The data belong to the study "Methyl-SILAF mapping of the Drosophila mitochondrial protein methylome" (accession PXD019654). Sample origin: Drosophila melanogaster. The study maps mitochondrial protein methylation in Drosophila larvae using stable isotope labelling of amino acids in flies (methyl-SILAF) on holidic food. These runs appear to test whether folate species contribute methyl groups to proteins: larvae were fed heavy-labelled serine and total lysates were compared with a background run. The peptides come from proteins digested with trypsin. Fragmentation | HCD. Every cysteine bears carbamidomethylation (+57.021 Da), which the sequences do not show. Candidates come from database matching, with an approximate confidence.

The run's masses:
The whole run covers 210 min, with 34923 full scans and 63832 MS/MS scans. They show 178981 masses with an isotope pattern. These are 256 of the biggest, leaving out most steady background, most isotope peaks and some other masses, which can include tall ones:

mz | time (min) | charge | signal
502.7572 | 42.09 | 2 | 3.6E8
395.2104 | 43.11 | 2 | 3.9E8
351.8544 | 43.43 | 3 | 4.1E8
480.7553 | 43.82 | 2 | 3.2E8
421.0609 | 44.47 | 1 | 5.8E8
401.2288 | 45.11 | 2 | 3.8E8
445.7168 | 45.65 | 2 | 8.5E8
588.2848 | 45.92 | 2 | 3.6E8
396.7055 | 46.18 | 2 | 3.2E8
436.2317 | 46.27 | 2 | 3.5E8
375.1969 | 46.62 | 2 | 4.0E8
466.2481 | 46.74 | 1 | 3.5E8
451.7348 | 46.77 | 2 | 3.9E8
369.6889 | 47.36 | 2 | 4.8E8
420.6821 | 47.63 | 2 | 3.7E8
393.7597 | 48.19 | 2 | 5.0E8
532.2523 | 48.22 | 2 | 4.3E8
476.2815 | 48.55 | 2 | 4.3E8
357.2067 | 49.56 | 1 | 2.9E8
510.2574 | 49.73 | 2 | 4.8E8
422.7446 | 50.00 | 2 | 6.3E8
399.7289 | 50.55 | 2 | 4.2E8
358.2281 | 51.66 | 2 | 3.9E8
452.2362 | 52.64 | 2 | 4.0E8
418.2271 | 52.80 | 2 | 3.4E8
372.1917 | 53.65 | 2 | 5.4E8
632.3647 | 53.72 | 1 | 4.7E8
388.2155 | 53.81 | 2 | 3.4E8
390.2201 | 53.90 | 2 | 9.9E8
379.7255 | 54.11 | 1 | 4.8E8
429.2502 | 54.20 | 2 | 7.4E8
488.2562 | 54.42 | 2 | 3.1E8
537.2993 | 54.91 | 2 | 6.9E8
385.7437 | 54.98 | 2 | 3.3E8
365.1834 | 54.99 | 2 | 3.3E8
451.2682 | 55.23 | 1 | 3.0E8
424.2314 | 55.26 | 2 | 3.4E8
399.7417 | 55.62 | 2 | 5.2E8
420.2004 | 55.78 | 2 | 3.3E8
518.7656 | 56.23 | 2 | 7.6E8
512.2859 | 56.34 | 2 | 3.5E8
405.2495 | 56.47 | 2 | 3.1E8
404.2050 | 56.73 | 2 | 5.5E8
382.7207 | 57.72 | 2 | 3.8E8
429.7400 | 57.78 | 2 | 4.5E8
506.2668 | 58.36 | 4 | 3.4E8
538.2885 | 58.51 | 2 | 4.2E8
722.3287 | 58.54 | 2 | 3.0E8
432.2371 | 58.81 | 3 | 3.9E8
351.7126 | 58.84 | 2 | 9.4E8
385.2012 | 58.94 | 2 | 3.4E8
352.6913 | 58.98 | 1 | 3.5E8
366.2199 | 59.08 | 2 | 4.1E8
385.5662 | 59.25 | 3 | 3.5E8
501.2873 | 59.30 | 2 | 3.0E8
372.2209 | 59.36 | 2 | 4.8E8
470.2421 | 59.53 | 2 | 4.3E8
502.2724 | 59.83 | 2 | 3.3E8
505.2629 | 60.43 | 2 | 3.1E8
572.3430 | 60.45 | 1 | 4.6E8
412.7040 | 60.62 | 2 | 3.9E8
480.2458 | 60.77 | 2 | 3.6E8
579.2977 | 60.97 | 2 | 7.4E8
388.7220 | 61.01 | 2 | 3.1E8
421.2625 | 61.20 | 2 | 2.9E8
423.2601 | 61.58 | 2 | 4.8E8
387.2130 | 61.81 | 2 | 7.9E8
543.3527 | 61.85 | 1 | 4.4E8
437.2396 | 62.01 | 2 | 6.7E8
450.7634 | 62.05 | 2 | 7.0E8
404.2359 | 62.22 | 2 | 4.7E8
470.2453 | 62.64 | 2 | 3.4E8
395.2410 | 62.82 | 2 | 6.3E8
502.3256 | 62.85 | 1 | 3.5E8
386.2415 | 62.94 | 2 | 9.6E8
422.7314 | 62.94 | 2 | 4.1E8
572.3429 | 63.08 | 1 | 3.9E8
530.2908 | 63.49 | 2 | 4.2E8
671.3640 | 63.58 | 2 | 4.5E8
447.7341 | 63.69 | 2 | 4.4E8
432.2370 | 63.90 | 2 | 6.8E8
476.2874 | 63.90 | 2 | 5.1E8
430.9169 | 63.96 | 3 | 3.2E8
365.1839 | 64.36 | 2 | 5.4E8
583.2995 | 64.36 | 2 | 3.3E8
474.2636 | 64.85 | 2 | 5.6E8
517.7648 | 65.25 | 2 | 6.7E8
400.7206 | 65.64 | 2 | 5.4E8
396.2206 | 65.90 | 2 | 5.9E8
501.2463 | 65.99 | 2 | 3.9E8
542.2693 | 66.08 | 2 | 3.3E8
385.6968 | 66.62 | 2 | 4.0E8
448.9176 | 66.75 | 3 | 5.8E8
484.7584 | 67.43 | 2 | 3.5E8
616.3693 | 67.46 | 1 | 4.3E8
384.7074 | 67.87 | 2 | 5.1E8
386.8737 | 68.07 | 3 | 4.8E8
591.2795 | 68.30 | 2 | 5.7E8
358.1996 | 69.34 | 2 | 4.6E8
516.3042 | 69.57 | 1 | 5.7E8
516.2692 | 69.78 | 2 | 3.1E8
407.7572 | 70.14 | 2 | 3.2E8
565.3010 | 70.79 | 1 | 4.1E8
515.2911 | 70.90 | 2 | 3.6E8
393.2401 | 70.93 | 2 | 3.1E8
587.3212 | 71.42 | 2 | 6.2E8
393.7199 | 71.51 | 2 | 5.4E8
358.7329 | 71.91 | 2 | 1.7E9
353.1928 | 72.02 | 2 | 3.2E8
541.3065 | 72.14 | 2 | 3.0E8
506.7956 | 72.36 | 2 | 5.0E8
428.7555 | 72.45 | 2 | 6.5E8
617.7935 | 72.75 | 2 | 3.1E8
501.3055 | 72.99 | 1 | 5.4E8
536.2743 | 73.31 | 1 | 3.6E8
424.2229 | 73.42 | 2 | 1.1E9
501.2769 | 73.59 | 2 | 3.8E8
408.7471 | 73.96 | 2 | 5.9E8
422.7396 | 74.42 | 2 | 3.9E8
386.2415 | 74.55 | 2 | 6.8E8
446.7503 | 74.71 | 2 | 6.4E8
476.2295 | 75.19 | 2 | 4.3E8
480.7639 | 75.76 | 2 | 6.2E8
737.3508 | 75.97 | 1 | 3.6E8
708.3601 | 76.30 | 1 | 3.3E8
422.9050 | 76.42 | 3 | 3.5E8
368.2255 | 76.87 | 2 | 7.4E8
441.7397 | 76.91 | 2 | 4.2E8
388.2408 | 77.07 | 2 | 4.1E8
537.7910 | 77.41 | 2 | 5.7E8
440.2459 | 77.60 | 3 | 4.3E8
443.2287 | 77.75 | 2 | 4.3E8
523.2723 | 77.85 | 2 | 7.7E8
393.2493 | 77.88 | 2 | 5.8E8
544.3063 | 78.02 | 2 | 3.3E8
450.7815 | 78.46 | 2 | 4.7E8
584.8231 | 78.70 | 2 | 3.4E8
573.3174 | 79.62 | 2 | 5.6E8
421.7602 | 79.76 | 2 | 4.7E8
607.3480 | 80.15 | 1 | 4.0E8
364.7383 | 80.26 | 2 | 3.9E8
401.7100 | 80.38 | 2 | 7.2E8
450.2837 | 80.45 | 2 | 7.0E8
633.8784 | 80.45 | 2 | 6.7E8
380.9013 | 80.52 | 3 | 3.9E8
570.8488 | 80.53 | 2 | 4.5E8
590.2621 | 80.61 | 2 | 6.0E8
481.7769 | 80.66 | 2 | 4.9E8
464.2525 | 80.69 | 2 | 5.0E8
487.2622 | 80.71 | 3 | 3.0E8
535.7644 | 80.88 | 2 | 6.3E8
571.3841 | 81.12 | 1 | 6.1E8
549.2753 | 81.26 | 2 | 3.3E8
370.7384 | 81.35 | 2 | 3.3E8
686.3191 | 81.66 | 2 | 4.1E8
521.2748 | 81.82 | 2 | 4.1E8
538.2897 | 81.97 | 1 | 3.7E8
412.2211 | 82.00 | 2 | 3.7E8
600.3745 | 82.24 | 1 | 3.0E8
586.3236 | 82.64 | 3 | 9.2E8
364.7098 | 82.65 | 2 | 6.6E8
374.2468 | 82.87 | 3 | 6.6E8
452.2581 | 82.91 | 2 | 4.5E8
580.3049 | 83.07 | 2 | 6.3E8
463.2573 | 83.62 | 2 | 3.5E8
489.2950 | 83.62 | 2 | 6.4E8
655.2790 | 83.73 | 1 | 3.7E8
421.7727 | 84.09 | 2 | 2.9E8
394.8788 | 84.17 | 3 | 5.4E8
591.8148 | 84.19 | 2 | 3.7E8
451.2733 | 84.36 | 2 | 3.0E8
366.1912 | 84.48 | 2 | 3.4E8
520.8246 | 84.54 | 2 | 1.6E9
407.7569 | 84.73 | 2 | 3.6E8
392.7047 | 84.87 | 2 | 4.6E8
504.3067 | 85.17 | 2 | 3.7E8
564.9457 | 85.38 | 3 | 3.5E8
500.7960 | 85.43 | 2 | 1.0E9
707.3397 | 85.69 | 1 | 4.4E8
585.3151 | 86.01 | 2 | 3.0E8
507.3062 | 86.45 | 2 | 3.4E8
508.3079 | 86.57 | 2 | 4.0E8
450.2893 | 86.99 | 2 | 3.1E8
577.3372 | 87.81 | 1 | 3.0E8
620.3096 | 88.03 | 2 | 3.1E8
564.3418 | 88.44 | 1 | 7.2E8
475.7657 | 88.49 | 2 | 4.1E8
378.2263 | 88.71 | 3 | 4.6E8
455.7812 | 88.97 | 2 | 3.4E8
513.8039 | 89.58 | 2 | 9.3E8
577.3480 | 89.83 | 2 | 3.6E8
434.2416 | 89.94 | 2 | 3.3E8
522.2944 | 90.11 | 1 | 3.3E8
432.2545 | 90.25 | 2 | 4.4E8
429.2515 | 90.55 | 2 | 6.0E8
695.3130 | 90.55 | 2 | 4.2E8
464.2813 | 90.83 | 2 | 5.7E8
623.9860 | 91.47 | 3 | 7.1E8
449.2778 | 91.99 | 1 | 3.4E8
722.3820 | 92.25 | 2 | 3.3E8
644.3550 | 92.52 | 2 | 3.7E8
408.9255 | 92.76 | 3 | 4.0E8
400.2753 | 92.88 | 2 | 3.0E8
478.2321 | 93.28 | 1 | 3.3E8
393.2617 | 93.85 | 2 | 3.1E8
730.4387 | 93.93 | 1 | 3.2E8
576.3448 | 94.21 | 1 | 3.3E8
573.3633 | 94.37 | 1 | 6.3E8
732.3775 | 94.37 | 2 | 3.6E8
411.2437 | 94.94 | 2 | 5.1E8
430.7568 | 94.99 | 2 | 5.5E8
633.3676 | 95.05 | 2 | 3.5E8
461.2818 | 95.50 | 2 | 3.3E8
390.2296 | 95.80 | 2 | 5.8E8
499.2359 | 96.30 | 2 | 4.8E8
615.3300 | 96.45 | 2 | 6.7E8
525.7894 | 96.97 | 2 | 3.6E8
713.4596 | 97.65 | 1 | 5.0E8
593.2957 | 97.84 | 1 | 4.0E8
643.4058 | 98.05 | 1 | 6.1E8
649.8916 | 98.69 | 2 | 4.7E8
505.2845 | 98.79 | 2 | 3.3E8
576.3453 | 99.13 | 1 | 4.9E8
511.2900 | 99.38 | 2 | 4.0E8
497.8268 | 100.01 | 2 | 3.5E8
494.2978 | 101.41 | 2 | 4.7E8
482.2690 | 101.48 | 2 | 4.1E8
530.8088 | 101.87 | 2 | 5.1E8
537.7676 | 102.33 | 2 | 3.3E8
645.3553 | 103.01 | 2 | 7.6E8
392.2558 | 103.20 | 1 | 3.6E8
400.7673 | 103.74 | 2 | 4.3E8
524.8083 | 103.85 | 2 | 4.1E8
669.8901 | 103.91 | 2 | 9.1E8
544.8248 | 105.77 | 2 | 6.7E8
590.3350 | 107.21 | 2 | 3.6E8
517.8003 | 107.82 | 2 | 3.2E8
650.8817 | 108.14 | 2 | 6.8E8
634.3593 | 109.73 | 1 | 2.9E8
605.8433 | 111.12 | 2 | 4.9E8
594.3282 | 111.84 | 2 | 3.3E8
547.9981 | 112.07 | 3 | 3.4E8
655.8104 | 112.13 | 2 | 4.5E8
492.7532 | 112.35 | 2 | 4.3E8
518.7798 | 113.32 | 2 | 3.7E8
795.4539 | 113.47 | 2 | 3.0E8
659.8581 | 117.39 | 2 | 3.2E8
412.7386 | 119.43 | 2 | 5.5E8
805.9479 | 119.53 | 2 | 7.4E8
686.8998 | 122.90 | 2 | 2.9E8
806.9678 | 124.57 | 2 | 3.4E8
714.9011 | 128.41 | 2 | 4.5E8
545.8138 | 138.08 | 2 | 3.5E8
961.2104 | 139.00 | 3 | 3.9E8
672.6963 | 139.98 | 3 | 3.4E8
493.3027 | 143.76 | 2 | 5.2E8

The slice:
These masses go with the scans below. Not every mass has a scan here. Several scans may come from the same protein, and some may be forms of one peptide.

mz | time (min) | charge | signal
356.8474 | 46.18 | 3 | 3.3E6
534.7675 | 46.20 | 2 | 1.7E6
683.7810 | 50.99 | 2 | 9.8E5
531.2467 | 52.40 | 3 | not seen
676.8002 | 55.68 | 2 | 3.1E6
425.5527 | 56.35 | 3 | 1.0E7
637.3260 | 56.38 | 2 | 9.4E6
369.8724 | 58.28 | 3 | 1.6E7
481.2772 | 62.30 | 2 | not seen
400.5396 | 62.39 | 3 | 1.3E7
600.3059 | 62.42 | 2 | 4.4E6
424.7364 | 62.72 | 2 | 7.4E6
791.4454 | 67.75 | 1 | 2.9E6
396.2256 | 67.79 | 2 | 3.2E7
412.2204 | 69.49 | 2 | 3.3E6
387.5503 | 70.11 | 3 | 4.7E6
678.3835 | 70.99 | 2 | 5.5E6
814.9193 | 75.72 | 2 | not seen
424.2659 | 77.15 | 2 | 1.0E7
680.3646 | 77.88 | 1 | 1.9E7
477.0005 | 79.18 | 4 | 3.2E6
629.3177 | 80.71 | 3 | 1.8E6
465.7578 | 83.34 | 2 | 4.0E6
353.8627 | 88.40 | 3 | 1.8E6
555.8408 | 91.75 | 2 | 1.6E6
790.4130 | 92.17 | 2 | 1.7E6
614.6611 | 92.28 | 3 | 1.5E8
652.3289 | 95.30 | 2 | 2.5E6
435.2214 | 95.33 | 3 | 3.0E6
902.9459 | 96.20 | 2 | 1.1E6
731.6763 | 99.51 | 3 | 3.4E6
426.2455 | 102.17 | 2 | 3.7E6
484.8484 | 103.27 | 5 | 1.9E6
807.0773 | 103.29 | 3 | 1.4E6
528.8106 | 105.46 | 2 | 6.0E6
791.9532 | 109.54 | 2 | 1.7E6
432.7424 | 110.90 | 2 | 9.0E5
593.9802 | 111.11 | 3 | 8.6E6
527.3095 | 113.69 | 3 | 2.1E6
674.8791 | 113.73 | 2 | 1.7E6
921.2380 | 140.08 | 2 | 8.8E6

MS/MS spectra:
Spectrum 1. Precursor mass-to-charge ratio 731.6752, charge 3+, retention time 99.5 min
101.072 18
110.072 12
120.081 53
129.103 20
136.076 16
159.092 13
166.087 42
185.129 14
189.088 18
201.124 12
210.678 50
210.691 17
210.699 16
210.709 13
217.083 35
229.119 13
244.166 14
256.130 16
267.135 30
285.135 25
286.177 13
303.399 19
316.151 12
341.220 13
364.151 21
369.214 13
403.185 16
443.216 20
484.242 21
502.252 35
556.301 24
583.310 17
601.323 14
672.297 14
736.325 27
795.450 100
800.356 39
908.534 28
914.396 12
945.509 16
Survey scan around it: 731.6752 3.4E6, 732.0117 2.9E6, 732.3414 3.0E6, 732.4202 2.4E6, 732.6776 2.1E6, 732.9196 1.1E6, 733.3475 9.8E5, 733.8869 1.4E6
Assignment: FHTRPCDVSNEQQVIDTF
Confidence: 90%
Protein: GH01837p (FOHSDR, Q9VDC0)
Peak assignments: 101.072 imm. Q, 110.072 imm. H, 120.081 imm. F, 166.087 y1, 267.135 y2, 285.135 b2, 341.220 QVI internal, 364.151 y3-18, 672.297 b11^2, 736.325 b12^2, 800.356 b13^2, 914.396 b7

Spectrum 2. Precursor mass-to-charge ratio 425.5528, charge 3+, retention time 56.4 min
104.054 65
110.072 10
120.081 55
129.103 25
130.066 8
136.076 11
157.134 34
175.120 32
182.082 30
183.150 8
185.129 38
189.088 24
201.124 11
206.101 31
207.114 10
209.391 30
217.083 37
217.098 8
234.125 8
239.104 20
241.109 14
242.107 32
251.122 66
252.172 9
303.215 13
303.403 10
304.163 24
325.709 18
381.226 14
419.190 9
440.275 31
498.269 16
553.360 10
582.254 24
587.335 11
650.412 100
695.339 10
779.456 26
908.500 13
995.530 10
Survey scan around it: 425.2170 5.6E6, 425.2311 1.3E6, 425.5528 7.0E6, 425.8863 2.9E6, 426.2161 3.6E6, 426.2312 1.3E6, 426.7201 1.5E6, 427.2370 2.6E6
Assignment: MFSEEPIHKR via the M+1 peak
Confidence: 99%
Protein: Small ribosomal subunit protein mS33 (mRpS33, Q9VEV5)
Peak assignments: 104.054 imm. M, 110.072 imm. H, 120.081 imm. F, 175.120 y1, 189.088 SE-28 internal, 217.083 SE internal, 251.122 a2, 303.215 y2, 325.709 y5^2, 381.226 y6-18^2, 440.275 y3, 498.269 y8^2, 553.360 y4, 650.412 y5, 779.456 y6, 908.500 y7, 995.530 y8

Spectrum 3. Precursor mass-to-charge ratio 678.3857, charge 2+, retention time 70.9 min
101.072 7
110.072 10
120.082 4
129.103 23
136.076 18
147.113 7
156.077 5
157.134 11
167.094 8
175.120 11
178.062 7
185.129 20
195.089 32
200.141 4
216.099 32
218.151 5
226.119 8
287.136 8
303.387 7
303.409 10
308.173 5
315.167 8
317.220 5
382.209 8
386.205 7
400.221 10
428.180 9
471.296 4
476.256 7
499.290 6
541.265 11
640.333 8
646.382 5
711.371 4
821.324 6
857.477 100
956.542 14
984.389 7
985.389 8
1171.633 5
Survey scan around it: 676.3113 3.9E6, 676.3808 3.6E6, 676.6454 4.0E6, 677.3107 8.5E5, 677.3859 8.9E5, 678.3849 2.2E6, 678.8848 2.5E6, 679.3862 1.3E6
Assignment: LASQVPNSEIVAK
Confidence: 99%
Protein: Bifunctional coenzyme A synthase (Q29QT3)
Peak assignments: 101.072 imm. Q, 129.103 y1-18, 147.113 y1, 157.134 a2, 185.129 b2, 200.141 y2-18, 216.099 SQ internal, 218.151 y2, 287.136 ASQ internal, 315.167 SQV internal, 317.220 y3, 382.209 b4-18, 386.205 ASQV internal, 400.221 b4, 428.180 PNSE internal, 471.296 a5, 499.290 b5, 541.265 PNSEI internal, 640.333 PNSEIV internal, 646.382 y6, 857.477 y8, 956.542 y9, 1171.633 y11

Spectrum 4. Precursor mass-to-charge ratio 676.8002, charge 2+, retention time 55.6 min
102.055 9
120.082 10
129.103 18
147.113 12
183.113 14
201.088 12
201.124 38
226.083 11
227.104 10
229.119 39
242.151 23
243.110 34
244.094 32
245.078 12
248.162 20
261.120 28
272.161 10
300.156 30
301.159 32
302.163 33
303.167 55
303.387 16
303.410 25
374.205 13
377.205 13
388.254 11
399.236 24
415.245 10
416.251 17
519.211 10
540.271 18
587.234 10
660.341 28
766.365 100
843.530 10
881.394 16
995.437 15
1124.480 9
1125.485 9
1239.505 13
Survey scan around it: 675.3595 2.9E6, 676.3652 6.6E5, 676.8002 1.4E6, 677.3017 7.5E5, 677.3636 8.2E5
Assignment: LDENDPEYETK
Confidence: 99%
Protein: GH21972p (B0BNN6)
Peak assignments: 102.055 imm. E, 129.103 y1-18, 147.113 y1, 201.124 a2, 229.119 b2, 248.162 y2, 377.205 y3, 519.211 PEYE internal, 540.271 y4, 587.234 b5, 766.365 y6, 881.394 y7, 995.437 y8, 1124.480 y9, 1125.485 y9 13C, 1239.505 y10

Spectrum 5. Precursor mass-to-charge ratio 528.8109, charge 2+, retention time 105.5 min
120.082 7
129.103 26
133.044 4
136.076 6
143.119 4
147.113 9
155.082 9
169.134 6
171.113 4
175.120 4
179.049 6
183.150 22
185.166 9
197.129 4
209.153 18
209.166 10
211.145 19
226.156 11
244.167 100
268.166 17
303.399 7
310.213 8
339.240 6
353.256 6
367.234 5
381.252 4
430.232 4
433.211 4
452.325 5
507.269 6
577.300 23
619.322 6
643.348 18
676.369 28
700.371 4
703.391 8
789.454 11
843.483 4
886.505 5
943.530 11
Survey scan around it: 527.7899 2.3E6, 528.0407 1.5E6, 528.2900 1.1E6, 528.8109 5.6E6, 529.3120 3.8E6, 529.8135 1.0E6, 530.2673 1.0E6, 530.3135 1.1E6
Assignment: LGPLVFADPK
Confidence: 99%
Protein: Bifunctional coenzyme A synthase (Q29QT3)
Peak assignments: 120.082 imm. F, 129.103 y1-18, 143.119 a2, 147.113 y1, 155.082 GP internal, 171.113 b2, 183.150 PL-28 internal, 211.145 PL internal, 226.156 y2-18, 244.167 y2, 268.166 b3, 310.213 PLV internal, 353.256 a4, 367.234 GPLV internal, 381.252 b4, 430.232 y4, 433.211 VFAD internal, 577.300 y5, 643.348 PLVFAD internal, 676.369 y6, 789.454 y7, 886.505 y8, 943.530 y9

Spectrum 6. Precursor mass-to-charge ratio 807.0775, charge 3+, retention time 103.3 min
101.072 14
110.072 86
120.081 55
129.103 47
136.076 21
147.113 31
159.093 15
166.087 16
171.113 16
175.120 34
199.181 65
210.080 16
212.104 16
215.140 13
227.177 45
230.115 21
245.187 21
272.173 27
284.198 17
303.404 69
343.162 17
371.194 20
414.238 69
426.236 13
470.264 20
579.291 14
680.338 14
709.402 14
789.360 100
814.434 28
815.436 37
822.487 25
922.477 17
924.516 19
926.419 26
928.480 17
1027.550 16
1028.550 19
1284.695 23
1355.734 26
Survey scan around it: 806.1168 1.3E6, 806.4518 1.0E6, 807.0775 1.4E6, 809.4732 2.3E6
Assignment: LRQPVDLIFSDAHHPELCDR via the M+1 peak
Confidence: 90%
Protein: Bifunctional coenzyme A synthase (Q29QT3)
Peak assignments: 101.072 imm. Q, 110.072 imm. H, 120.081 imm. F, 175.120 y1, 709.402 b6, 789.360 y6, 815.436 b14^2, 822.487 b7, 926.419 y7, 928.480 b16^2, 1284.695 b11, 1355.734 b12

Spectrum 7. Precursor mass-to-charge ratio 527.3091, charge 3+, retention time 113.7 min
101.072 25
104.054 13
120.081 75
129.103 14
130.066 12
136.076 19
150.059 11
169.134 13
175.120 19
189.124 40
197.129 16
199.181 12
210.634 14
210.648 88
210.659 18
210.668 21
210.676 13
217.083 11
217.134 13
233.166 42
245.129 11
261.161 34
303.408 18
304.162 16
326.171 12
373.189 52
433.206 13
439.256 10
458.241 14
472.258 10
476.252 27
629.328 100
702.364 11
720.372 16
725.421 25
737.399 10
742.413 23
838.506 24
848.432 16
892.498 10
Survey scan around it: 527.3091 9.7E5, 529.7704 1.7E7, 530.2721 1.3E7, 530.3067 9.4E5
Assignment: GKTLPDLILPVEER
Confidence: 90%
Protein: Bifunctional coenzyme A synthase (Q29QT3)
Peak assignments: 175.120 y1, 304.162 y2, 326.171 LPD internal, 433.206 y3, 439.256 LPDL internal, 629.328 y5, 725.421 b7, 742.413 y6, 838.506 b8

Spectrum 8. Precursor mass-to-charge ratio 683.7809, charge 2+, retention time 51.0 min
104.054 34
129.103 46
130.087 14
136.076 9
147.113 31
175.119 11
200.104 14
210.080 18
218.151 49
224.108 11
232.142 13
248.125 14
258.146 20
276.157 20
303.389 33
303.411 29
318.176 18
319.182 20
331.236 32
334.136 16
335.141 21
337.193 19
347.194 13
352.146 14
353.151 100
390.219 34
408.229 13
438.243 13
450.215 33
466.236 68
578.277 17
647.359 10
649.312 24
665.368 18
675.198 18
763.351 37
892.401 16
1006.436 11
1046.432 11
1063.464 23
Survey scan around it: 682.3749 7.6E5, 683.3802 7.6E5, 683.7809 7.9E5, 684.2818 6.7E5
Assignment: GDMGNENAQSMGR
Confidence: 99%
Protein: Purple acid phosphatase (Dmel\CG1637, Q9VZ58)
Peak assignments: 104.054 imm. M, 175.119 y1, 232.142 y2, 450.215 y4, 578.277 y5, 649.312 y6, 763.351 y7, 892.401 y8, 1006.436 y9, 1046.432 y10-17, 1063.464 y10

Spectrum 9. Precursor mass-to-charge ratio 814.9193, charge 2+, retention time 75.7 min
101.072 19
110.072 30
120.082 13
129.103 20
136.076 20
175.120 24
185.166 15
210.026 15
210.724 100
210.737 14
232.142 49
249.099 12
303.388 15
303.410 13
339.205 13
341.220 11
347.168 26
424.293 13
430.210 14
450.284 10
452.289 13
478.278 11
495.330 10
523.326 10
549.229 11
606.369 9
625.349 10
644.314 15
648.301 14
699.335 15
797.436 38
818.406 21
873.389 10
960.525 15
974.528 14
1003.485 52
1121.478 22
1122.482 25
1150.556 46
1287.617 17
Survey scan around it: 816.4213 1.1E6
Assignment: IVQHFGQGIVSDDGR via the M+1 peak
Confidence: 99%
Protein: Bifunctional coenzyme A synthase (Q29QT3)
Peak assignments: 101.072 imm. Q, 110.072 imm. H, 120.082 imm. F, 175.120 y1, 185.166 a2, 232.142 y2, 341.220 b3, 347.168 y3, 450.284 a4, 478.278 b4, 549.229 y5, 625.349 b5, 644.314 y12^2, 648.301 y6, 699.335 y13-18^2, 818.406 y8, 1003.485 y10, 1150.556 y11, 1287.617 y12

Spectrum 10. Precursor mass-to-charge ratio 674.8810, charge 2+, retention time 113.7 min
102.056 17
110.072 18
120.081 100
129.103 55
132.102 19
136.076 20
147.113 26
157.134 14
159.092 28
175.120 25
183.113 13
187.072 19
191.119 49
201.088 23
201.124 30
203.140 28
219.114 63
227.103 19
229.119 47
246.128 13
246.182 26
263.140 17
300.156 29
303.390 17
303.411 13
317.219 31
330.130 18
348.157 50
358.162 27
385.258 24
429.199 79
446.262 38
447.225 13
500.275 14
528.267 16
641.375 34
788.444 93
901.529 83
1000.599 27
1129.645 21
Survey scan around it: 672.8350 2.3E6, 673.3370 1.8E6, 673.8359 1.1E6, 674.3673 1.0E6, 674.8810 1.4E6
Assignment: FAEVLFQQPIR via the M+1 peak
Confidence: 99%
Protein: GH21972p (B0BNN6)
Peak assignments: 102.056 imm. E, 120.081 imm. F, 175.120 y1, 191.119 a2, 201.088 AE internal, 201.124 EV-28 internal, 219.114 b2, 229.119 EV internal, 300.156 AEV internal, 348.157 b3, 385.258 y3, 447.225 b4, 641.375 y5, 788.444 y6, 901.529 y7, 1000.599 y8, 1129.645 y9

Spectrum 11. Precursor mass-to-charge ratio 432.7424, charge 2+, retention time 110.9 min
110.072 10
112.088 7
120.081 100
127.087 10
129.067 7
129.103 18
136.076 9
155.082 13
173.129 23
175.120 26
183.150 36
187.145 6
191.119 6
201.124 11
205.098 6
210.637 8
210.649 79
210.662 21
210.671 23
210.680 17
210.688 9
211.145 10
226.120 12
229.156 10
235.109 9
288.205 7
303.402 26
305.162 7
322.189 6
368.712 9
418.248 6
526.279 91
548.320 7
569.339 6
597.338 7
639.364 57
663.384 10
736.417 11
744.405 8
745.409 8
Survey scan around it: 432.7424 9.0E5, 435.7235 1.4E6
Assignment: AGPLGFFR
Confidence: 98%
Protein: Mitoferrin (mfrn, Q9VAY3)
Peak assignments: 112.088 imm. R-17, 120.081 imm. F, 127.087 GP-28 internal, 129.067 b2, 155.082 GP internal, 175.120 y1, 183.150 PL-28 internal, 205.098 GF internal, 211.145 PL internal, 226.120 b3, 305.162 y2-17, 322.189 y2, 368.712 y6^2, 526.279 y4, 639.364 y5, 736.417 y6

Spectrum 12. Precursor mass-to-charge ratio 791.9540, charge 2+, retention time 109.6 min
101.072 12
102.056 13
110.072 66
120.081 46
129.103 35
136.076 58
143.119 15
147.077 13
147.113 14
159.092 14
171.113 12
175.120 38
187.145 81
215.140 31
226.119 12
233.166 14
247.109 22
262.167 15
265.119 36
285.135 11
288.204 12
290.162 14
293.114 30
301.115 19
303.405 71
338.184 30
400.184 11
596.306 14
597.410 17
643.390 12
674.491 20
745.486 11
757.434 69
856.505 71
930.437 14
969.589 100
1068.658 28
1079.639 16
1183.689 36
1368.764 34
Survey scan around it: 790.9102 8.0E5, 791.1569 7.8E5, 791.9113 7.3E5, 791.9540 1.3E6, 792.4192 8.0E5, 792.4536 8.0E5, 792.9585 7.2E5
Assignment: TLGGADVLVNNAGIIR
Confidence: 99%
Protein: GH01837p (FOHSDR, Q9VDC0)
Peak assignments: 143.119 LG-28 internal, 171.113 LG internal, 175.120 y1, 187.145 a2, 215.140 b2, 288.204 y2, 301.115 GGAD internal, 596.306 b7-18, 643.390 y6, 757.434 y7, 856.505 y8, 969.589 y9, 1068.658 y10, 1183.689 y11, 1368.764 y14

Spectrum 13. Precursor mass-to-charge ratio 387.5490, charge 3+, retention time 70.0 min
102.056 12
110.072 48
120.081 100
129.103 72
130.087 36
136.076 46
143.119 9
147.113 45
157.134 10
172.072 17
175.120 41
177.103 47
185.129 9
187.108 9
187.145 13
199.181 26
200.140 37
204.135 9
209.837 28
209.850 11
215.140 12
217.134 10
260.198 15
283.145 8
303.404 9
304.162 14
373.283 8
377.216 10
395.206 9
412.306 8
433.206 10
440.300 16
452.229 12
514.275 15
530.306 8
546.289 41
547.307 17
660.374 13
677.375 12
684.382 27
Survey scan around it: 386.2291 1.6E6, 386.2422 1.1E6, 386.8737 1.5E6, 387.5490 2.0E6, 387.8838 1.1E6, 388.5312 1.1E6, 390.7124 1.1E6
Assignment: (+42.01)-SHKYTELIK
Confidence: 95%
Protein: Small ribosomal subunit protein mS33 (mRpS33, Q9VEV5)
Peak assignments: 102.056 a1, 110.072 imm. H, 129.103 y1-18, 130.087 y1-17, 136.076 imm. Y, 147.113 y1, 187.145 y3^2, 260.198 y2, 373.283 y3, 395.206 b3

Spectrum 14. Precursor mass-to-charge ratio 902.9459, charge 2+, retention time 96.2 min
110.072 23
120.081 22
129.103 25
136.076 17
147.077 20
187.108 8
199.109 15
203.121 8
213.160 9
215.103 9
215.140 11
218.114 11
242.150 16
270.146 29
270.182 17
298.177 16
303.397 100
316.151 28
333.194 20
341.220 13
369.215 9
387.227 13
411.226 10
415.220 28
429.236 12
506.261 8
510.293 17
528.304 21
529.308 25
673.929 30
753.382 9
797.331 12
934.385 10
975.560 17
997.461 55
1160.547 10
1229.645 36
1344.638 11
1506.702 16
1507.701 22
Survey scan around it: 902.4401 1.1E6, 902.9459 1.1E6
Assignment: no confident match

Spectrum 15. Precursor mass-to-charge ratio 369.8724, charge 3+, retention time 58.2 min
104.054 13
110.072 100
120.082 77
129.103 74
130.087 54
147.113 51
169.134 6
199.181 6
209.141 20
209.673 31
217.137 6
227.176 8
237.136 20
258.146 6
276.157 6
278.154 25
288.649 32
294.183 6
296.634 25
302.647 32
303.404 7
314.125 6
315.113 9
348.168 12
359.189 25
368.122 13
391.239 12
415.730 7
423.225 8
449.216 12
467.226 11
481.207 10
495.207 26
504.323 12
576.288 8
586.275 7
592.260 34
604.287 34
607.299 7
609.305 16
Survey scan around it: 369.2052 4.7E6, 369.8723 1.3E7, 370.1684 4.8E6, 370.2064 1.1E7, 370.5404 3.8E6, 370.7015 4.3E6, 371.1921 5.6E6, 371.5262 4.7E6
Assignment: HVETHLLMK
Confidence: 99%
Protein: Small ribosomal subunit protein mS33 (mRpS33, Q9VEV5)
Peak assignments: 104.054 imm. M, 110.072 imm. H, 129.103 y1-18, 130.087 y1-17, 147.113 y1, 199.181 LL-28 internal, 209.141 a2, 227.176 LL internal, 237.136 b2, 278.154 y2, 302.647 b5^2, 348.168 b3-18, 359.189 b6^2, 391.239 y3, 415.730 b7^2, 449.216 b4-18, 467.226 b4, 504.323 y4, 576.288 a5, 586.275 b5-18, 604.287 b5

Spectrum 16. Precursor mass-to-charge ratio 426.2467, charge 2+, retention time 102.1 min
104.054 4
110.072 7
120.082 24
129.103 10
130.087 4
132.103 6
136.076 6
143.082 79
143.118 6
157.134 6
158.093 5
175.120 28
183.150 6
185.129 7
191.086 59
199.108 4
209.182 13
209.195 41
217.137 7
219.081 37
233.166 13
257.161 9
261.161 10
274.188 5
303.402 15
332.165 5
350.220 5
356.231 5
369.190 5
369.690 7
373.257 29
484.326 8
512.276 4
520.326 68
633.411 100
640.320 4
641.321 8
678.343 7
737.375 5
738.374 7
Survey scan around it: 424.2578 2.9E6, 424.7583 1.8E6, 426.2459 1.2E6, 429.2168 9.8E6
Assignment: SMLFVVR
Confidence: 99%
Protein: GH21972p (B0BNN6)
Peak assignments: 104.054 imm. M, 120.082 imm. F, 158.093 y1-17, 175.120 y1, 191.086 a2, 219.081 b2, 233.166 LF-28 internal, 257.161 y2-17, 261.161 LF internal, 274.188 y2, 332.165 b3, 356.231 y3-17, 373.257 y3, 520.326 y4, 633.411 y5

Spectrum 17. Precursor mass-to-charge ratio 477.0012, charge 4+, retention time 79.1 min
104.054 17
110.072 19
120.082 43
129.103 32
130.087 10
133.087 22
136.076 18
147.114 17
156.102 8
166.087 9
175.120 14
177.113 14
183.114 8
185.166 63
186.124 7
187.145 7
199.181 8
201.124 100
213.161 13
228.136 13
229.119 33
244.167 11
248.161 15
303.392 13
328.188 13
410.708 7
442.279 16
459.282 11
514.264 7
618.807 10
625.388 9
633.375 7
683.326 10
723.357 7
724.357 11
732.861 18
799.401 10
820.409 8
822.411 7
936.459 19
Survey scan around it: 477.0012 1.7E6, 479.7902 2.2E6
Assignment: VIDIVESNVHDGIHETK
Confidence: 99%
Protein: Bifunctional coenzyme A synthase (Q29QT3)
Peak assignments: 110.072 imm. H, 129.103 y1-18, 130.087 y1-17, 147.114 y1, 185.166 a2, 213.161 b2, 248.161 y2, 328.188 b3, 514.264 y4, 618.807 y11^2, 683.326 y12^2, 732.861 y13^2, 799.401 y7, 820.409 b15-18^2, 936.459 y8

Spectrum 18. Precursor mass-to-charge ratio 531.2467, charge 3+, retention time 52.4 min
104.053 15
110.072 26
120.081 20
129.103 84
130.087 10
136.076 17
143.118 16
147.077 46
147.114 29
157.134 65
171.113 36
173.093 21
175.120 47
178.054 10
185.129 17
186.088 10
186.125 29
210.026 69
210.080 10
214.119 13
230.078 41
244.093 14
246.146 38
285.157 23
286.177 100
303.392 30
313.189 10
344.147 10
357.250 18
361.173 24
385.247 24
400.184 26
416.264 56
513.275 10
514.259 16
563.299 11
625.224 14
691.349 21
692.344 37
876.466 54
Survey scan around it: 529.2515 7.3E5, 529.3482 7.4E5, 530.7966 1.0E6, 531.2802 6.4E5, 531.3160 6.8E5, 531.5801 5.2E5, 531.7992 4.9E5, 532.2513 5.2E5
Assignment: DEHQDFKEEMKR
Confidence: 90%
Protein: Small ribosomal subunit protein mS33 (mRpS33, Q9VEV5)
Peak assignments: 104.053 imm. M, 110.072 imm. H, 120.081 imm. F, 175.120 y1, 563.299 y4, 625.224 b5, 692.344 y5

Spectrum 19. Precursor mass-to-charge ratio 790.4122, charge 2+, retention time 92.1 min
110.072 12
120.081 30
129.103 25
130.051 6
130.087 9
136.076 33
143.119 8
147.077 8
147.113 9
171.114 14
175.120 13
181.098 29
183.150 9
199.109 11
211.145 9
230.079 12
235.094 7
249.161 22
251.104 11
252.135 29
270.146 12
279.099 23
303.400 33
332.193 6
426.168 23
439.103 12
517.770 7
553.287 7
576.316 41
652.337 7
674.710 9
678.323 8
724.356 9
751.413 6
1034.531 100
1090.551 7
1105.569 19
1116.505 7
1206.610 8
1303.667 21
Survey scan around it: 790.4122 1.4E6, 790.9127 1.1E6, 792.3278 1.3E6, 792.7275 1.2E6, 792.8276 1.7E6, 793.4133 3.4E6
Assignment: YLPTAPGEYQVSVR
Confidence: 90%
Protein: Filamin-A (cher, Q9VEN1)
Peak assignments: 136.076 imm. Y, 175.120 y1, 249.161 a2, 252.135 PTA-18 internal, 270.146 PTA internal, 517.770 y9^2, 553.287 y10^2, 652.337 y12^2, 751.413 y6, 1034.531 y9, 1105.569 y10, 1206.610 y11, 1303.667 y12

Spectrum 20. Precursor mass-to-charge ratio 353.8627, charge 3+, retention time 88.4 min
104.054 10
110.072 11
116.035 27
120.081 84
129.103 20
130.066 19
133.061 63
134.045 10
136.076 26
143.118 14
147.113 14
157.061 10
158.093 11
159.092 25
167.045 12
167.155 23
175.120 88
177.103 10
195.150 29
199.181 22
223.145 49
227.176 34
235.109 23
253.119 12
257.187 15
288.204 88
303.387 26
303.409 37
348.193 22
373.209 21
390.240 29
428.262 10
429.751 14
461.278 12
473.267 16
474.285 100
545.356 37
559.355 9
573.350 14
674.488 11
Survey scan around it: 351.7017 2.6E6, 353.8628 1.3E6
Assignment: NSLRDWIR
Confidence: 99%
Protein: Large ribosomal subunit protein eL22 (RpL22, P50887)
Peak assignments: 158.093 y1-17, 159.092 imm. W, 175.120 y1, 288.204 y2, 373.209 y5^2, 429.751 y6^2, 473.267 y7^2, 474.285 y3

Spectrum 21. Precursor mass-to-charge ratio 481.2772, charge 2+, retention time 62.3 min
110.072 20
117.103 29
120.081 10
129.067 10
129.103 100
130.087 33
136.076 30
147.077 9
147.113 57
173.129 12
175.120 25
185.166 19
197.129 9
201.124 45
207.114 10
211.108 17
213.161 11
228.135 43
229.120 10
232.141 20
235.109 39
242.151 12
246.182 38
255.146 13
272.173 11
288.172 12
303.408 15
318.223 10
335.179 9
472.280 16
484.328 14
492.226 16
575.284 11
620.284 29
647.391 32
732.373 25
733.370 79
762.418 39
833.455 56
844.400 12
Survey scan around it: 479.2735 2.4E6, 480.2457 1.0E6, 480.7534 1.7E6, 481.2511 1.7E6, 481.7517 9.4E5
Assignment: KADYVLPR
Confidence: 99%
Protein: Mitoferrin (mfrn, Q9VAY3)
Peak assignments: 136.076 imm. Y, 175.120 y1, 255.146 y2-17, 272.173 y2, 484.328 y4, 647.391 y5, 762.418 y6, 833.455 y7

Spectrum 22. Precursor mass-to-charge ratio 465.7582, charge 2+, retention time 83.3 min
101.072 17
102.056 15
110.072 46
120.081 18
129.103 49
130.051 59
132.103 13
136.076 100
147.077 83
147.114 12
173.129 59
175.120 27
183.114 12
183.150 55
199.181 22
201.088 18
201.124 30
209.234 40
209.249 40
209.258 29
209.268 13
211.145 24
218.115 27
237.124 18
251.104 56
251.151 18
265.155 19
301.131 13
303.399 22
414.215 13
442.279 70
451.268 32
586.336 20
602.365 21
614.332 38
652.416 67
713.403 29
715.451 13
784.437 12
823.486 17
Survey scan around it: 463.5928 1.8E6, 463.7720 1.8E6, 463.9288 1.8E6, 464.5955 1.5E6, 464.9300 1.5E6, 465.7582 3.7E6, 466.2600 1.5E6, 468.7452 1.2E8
Assignment: not identified

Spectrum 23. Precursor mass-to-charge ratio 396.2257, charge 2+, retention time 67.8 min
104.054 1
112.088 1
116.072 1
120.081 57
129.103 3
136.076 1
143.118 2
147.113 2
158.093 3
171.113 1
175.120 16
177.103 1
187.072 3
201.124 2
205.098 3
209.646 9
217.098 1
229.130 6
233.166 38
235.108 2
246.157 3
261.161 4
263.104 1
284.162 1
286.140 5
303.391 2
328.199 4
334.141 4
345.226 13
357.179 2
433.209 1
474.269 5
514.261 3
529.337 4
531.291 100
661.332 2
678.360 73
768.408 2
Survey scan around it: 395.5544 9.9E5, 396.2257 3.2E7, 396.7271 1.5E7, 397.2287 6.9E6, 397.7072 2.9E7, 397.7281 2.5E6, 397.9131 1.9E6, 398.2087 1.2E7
Assignment: IFGEVAR
Confidence: 99%
Protein: Small ribosomal subunit protein mS33 (mRpS33, Q9VEV5)
Peak assignments: 112.088 imm. R-17, 120.081 imm. F, 143.118 VA-28 internal, 158.093 y1-17, 171.113 VA internal, 175.120 y1, 177.103 FG-28 internal, 187.072 GE internal, 205.098 FG internal, 229.130 y2-17, 233.166 a2, 246.157 y2, 261.161 b2, 286.140 GEV internal, 328.199 y3-17, 334.141 FGE internal, 345.226 y3, 357.179 GEVA internal, 433.209 FGEV internal, 474.269 y4, 514.261 y5-17, 531.291 y5, 661.332 y6-17, 678.360 y6

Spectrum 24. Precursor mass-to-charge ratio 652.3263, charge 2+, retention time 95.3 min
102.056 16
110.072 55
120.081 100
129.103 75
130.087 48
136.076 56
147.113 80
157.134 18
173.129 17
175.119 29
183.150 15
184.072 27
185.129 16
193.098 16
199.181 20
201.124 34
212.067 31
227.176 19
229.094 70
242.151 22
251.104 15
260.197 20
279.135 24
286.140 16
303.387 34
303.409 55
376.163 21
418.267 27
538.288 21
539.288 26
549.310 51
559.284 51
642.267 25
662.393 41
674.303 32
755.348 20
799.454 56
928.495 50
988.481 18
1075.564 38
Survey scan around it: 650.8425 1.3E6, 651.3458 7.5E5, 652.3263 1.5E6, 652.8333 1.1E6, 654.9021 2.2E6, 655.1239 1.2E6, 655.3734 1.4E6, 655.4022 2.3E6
Assignment: NNFEHIMGTLK
Confidence: 90%
Protein: GH21972p (B0BNN6)
Peak assignments: 102.056 imm. E, 110.072 imm. H, 120.081 imm. F, 129.103 y1-18, 130.087 y1-17, 147.113 y1, 212.067 b2-17, 229.094 b2, 260.197 y2, 376.163 b3, 418.267 y4, 538.288 y9^2, 549.310 y5, 642.267 b5, 662.393 y6, 755.348 b6, 799.454 y7, 928.495 y8, 1075.564 y9

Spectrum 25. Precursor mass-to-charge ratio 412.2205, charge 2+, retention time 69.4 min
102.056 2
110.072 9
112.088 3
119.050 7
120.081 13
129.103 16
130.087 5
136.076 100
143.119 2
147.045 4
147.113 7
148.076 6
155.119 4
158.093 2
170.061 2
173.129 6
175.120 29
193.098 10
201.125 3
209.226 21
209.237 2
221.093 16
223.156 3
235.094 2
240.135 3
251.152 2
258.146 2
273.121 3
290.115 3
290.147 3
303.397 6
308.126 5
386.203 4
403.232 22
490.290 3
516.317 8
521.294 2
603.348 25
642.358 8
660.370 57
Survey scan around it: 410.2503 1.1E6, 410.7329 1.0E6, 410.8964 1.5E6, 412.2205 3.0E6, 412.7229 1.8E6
Assignment: YGSILDR
Confidence: 99%
Protein: LD15586p (l(2)k09913, Q7K274)
Peak assignments: 112.088 imm. R-17, 136.076 imm. Y, 158.093 y1-17, 173.129 SI-28 internal, 175.120 y1, 193.098 a2, 201.125 SI internal, 221.093 b2, 240.135 GSI-18 internal, 258.146 GSI internal, 273.121 y2-17, 290.115 b3-18, 290.147 y2, 308.126 b3, 386.203 y3-17, 403.232 y3, 516.317 y4, 603.348 y5, 642.358 y6-18, 660.370 y6

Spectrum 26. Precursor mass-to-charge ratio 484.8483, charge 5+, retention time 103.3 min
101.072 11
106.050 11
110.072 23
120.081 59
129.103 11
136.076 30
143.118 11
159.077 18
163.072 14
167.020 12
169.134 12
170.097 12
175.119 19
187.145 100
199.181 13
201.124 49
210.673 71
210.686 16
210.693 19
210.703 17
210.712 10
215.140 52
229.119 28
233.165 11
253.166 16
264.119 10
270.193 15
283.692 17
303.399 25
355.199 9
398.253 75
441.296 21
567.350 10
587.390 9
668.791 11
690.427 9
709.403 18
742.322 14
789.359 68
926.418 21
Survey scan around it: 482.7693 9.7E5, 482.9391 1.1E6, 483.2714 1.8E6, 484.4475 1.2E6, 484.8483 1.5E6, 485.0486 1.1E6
Assignment: LRQPVDLIFSDAHHPELCDR via the M+2 peak
Confidence: 90%
Protein: Bifunctional coenzyme A synthase (Q29QT3)
Peak assignments: 101.072 imm. Q, 110.072 imm. H, 120.081 imm. F, 175.119 y1, 253.166 b2-17, 270.193 b2, 398.253 b3, 668.791 y11^2, 709.403 b6, 742.322 y12^2, 789.359 y6, 926.418 y7

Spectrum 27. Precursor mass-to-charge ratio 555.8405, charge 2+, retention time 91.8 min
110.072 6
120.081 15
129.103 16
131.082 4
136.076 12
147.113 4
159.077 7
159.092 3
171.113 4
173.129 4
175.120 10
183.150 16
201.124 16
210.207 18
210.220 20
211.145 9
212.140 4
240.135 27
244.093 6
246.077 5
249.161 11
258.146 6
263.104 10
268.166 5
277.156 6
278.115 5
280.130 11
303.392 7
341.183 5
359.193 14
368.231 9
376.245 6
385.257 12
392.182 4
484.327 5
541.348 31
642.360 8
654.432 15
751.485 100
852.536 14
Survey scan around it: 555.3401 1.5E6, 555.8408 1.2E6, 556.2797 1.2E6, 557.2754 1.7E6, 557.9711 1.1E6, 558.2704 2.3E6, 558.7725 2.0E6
Assignment: GTVTPIGVPLR via the M+1 peak
Confidence: 99%
Protein: Mitochondrial E3 ubiquitin protein ligase 1 (Mul1, Q9VZJ9)
Peak assignments: 131.082 a2, 159.077 b2, 171.113 IG internal, 173.129 TV-28 internal, 175.120 y1, 183.150 PI-28 internal, 201.124 TV internal, 211.145 PI internal, 240.135 b3-18, 258.146 b3, 268.166 PIG internal, 341.183 b4-18, 359.193 b4, 368.231 y3-17, 376.245 y7^2, 385.257 y3, 484.327 y4, 541.348 y5, 654.432 y6, 751.485 y7, 852.536 y8

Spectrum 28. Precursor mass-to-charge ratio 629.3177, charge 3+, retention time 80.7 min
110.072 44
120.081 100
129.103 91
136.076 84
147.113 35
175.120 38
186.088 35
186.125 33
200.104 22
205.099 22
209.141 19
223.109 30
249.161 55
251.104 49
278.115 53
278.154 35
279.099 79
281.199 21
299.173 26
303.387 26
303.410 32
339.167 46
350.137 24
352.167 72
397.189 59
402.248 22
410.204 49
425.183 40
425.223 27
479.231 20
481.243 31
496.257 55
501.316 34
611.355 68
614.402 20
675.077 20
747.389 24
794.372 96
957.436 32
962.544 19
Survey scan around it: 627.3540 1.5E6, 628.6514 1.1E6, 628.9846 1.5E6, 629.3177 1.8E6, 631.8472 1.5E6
Assignment: GKLTQEDIDHMQEIAR via the M+2 peak
Confidence: 50%
Protein: GH21972p (B0BNN6), if the peptide is right
Peak assignments: 110.072 imm. H, 175.120 y1, 186.125 b2, 281.199 b3-18, 747.389 y6

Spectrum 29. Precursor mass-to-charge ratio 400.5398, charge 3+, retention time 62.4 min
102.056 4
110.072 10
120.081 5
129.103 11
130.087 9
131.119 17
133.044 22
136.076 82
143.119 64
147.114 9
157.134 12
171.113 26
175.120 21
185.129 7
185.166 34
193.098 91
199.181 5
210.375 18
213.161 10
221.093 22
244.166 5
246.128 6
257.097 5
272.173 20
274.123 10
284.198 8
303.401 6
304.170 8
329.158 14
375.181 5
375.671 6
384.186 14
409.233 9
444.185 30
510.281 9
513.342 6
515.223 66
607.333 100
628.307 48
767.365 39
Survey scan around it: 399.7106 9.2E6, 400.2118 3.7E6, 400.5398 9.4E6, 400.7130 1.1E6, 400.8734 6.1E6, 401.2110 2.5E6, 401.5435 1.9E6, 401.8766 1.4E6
Assignment: GYVICPTHPR
Confidence: 99%
Protein: Ribosomal protein (mRpL36, Q9I7Q9)
Peak assignments: 110.072 imm. H, 133.044 imm. C(cam), 136.076 imm. Y, 175.120 y1, 185.166 VI-28 internal, 193.098 a2, 213.161 VI internal, 221.093 b2, 246.128 IC-28 internal, 272.173 y2, 274.123 IC internal, 304.170 y5^2, 375.181 y6-18^2, 375.671 y6-17^2, 384.186 y6^2, 409.233 y3, 510.281 y4, 607.333 y5, 767.365 y6

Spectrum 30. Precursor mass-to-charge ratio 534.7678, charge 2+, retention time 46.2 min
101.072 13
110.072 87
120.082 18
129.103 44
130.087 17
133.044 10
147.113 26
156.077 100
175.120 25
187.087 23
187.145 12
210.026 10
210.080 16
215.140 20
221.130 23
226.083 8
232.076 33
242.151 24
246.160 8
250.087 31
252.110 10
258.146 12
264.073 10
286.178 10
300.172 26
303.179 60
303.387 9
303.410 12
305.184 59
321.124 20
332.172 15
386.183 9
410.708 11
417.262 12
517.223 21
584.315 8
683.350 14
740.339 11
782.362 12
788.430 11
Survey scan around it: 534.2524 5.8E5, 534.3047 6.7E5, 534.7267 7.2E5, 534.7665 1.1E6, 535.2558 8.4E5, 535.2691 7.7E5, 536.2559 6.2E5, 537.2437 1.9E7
Assignment: TFHNQATIH
Confidence: 98%
Protein: LD15586p (l(2)k09913, Q7K274)
Peak assignments: 101.072 imm. Q, 110.072 imm. H, 120.082 imm. F, 156.077 y1, 221.130 y4^2, 286.178 ATI internal, 386.183 b3, 410.708 y7^2, 683.350 y6, 782.362 b7-18

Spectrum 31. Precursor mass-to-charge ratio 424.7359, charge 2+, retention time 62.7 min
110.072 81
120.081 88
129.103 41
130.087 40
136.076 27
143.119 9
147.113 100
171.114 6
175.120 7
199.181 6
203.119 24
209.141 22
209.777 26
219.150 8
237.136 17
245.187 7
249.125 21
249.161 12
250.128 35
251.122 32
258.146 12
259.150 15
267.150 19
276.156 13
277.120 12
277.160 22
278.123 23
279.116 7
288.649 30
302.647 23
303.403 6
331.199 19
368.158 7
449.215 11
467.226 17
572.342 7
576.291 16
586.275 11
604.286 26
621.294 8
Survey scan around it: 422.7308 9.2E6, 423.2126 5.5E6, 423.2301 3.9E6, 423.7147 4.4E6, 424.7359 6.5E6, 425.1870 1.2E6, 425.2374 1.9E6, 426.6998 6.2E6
Relative to scan 15, the neutral mass is about 259.14 Da lighter. Recurring here: scan 15's b2, b4, b5 and b5^2. Moved by the same mass: that scan's y4 to 245.187 (y2 here).
Assignment: HVETHLL
Confidence: 85%
Protein: Small ribosomal subunit protein mS33 (mRpS33, Q9VEV5)
Peak assignments: 110.072 imm. H, 209.141 a2, 237.136 b2, 245.187 y2, 302.647 b5^2, 368.158 ETH internal, 449.215 b4-18, 467.226 b4, 576.291 a5, 586.275 b5-18, 604.286 b5

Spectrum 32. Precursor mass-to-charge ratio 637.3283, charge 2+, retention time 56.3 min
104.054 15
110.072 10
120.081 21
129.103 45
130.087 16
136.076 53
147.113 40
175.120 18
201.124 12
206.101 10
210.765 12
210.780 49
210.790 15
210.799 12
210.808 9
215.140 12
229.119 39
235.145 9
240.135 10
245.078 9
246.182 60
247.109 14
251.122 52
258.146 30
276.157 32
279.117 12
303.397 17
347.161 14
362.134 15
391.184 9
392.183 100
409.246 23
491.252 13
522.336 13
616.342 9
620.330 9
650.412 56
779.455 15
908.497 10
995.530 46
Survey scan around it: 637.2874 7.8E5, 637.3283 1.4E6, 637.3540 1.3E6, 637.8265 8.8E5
Assignment: MFSEEPIHKR
Confidence: 90%
Protein: Small ribosomal subunit protein mS33 (mRpS33, Q9VEV5)
Peak assignments: 104.054 imm. M, 110.072 imm. H, 120.081 imm. F, 175.120 y1, 251.122 a2, 279.117 b2, 650.412 y5, 779.455 y6, 908.497 y7, 995.530 y8

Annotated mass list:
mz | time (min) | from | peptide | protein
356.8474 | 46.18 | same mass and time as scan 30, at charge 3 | TFHNQATIH | LD15586p (Q7K274)
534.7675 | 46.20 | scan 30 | TFHNQATIH | LD15586p (Q7K274)
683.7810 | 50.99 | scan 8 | GDMGNENAQSMGR | Purple acid phosphatase (Q9VZ58)
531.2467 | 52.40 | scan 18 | DEHQDFKEEMKR | mRpS33
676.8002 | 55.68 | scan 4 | LDENDPEYETK | GH21972p (B0BNN6)
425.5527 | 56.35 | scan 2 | MFSEEPIHKR via the M+1 peak | mRpS33
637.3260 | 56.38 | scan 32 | MFSEEPIHKR | mRpS33
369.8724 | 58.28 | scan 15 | HVETHLLMK | mRpS33
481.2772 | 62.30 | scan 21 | KADYVLPR | mfrn
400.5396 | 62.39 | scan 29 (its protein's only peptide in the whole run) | GYVICPTHPR | mRpL36 (rests on one peptide)
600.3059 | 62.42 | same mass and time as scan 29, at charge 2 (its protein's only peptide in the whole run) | GYVICPTHPR | mRpL36 (rests on one peptide)
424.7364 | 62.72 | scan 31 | HVETHLL | mRpS33
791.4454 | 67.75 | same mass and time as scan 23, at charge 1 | IFGEVAR | mRpS33
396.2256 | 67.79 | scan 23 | IFGEVAR | mRpS33
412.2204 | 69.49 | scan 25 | YGSILDR | LD15586p (Q7K274)
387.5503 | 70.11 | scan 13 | (+42.01)-SHKYTELIK | mRpS33
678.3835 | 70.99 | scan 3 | LASQVPNSEIVAK | Bifunctional coenzyme A synthase (Q29QT3)
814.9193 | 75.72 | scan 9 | IVQHFGQGIVSDDGR via the M+1 peak | Bifunctional coenzyme A synthase (Q29QT3)
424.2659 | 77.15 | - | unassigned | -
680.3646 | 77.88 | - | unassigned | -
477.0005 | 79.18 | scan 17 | VIDIVESNVHDGIHETK | Bifunctional coenzyme A synthase (Q29QT3)
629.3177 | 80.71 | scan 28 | GKLTQEDIDHMQEIAR via the M+2 peak (uncertain) | GH21972p (B0BNN6), if the peptide is right
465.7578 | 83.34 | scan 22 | unassigned | -
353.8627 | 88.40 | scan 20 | NSLRDWIR | RpL22
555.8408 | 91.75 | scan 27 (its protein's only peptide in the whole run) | GTVTPIGVPLR via the M+1 peak | Mul1 (rests on one peptide)
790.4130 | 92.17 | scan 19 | YLPTAPGEYQVSVR | cher
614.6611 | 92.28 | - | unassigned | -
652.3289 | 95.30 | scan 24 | NNFEHIMGTLK | GH21972p (B0BNN6)
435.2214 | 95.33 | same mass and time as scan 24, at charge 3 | NNFEHIMGTLK | GH21972p (B0BNN6)
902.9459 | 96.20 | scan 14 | unassigned | -
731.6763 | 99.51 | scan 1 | FHTRPCDVSNEQQVIDTF | FOHSDR
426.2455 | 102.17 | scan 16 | SMLFVVR | GH21972p (B0BNN6)
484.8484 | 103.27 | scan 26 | LRQPVDLIFSDAHHPELCDR via the M+2 peak | Bifunctional coenzyme A synthase (Q29QT3)
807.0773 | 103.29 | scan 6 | LRQPVDLIFSDAHHPELCDR via the M+1 peak | Bifunctional coenzyme A synthase (Q29QT3)
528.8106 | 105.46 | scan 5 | LGPLVFADPK | Bifunctional coenzyme A synthase (Q29QT3)
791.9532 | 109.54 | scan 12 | TLGGADVLVNNAGIIR | FOHSDR
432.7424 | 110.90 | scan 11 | AGPLGFFR | mfrn
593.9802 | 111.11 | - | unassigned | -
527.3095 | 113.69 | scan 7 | GKTLPDLILPVEER | Bifunctional coenzyme A synthase (Q29QT3)
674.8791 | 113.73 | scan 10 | FAEVLFQQPIR via the M+1 peak | GH21972p (B0BNN6)
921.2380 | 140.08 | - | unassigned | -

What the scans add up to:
- Scans 1 and 12: 2 peptides of GH01837p (FOHSDR, Q9VDC0). These scans cover residues 58-75 and 81-96 of its 250 residues.
- Scans 2, 13, 15, 18, 23, 31 and 32: 6 peptides of Small ribosomal subunit protein mS33 (mRpS33, Q9VEV5). These scans cover residues 2-10, 26-32, 44-53, 63-71 and 81-92 of its 113 residues.
- Scans 3, 5, 6, 7, 9, 17 and 26: 6 peptides of Bifunctional coenzyme A synthase (Q29QT3). These scans cover residues 101-120, 198-211, 278-294, 370-384, 390-399 and 481-493 of its 529 residues.
- Scans 4, 10, 16 and 24: 4 peptides of GH21972p (B0BNN6). These scans cover residues 102-112, 418-428, 452-462 and 467-473 of its 573 residues. Scan 28 may belong here too.
- Scans 11 and 21: 2 peptides of Mitoferrin (mfrn, Q9VAY3). These scans cover residues 248-255 and 302-309 of its 379 residues.
- Scans 25 and 30: 2 peptides of LD15586p (l(2)k09913, Q7K274). These scans cover residues 238-244 and 288-296 of its 389 residues.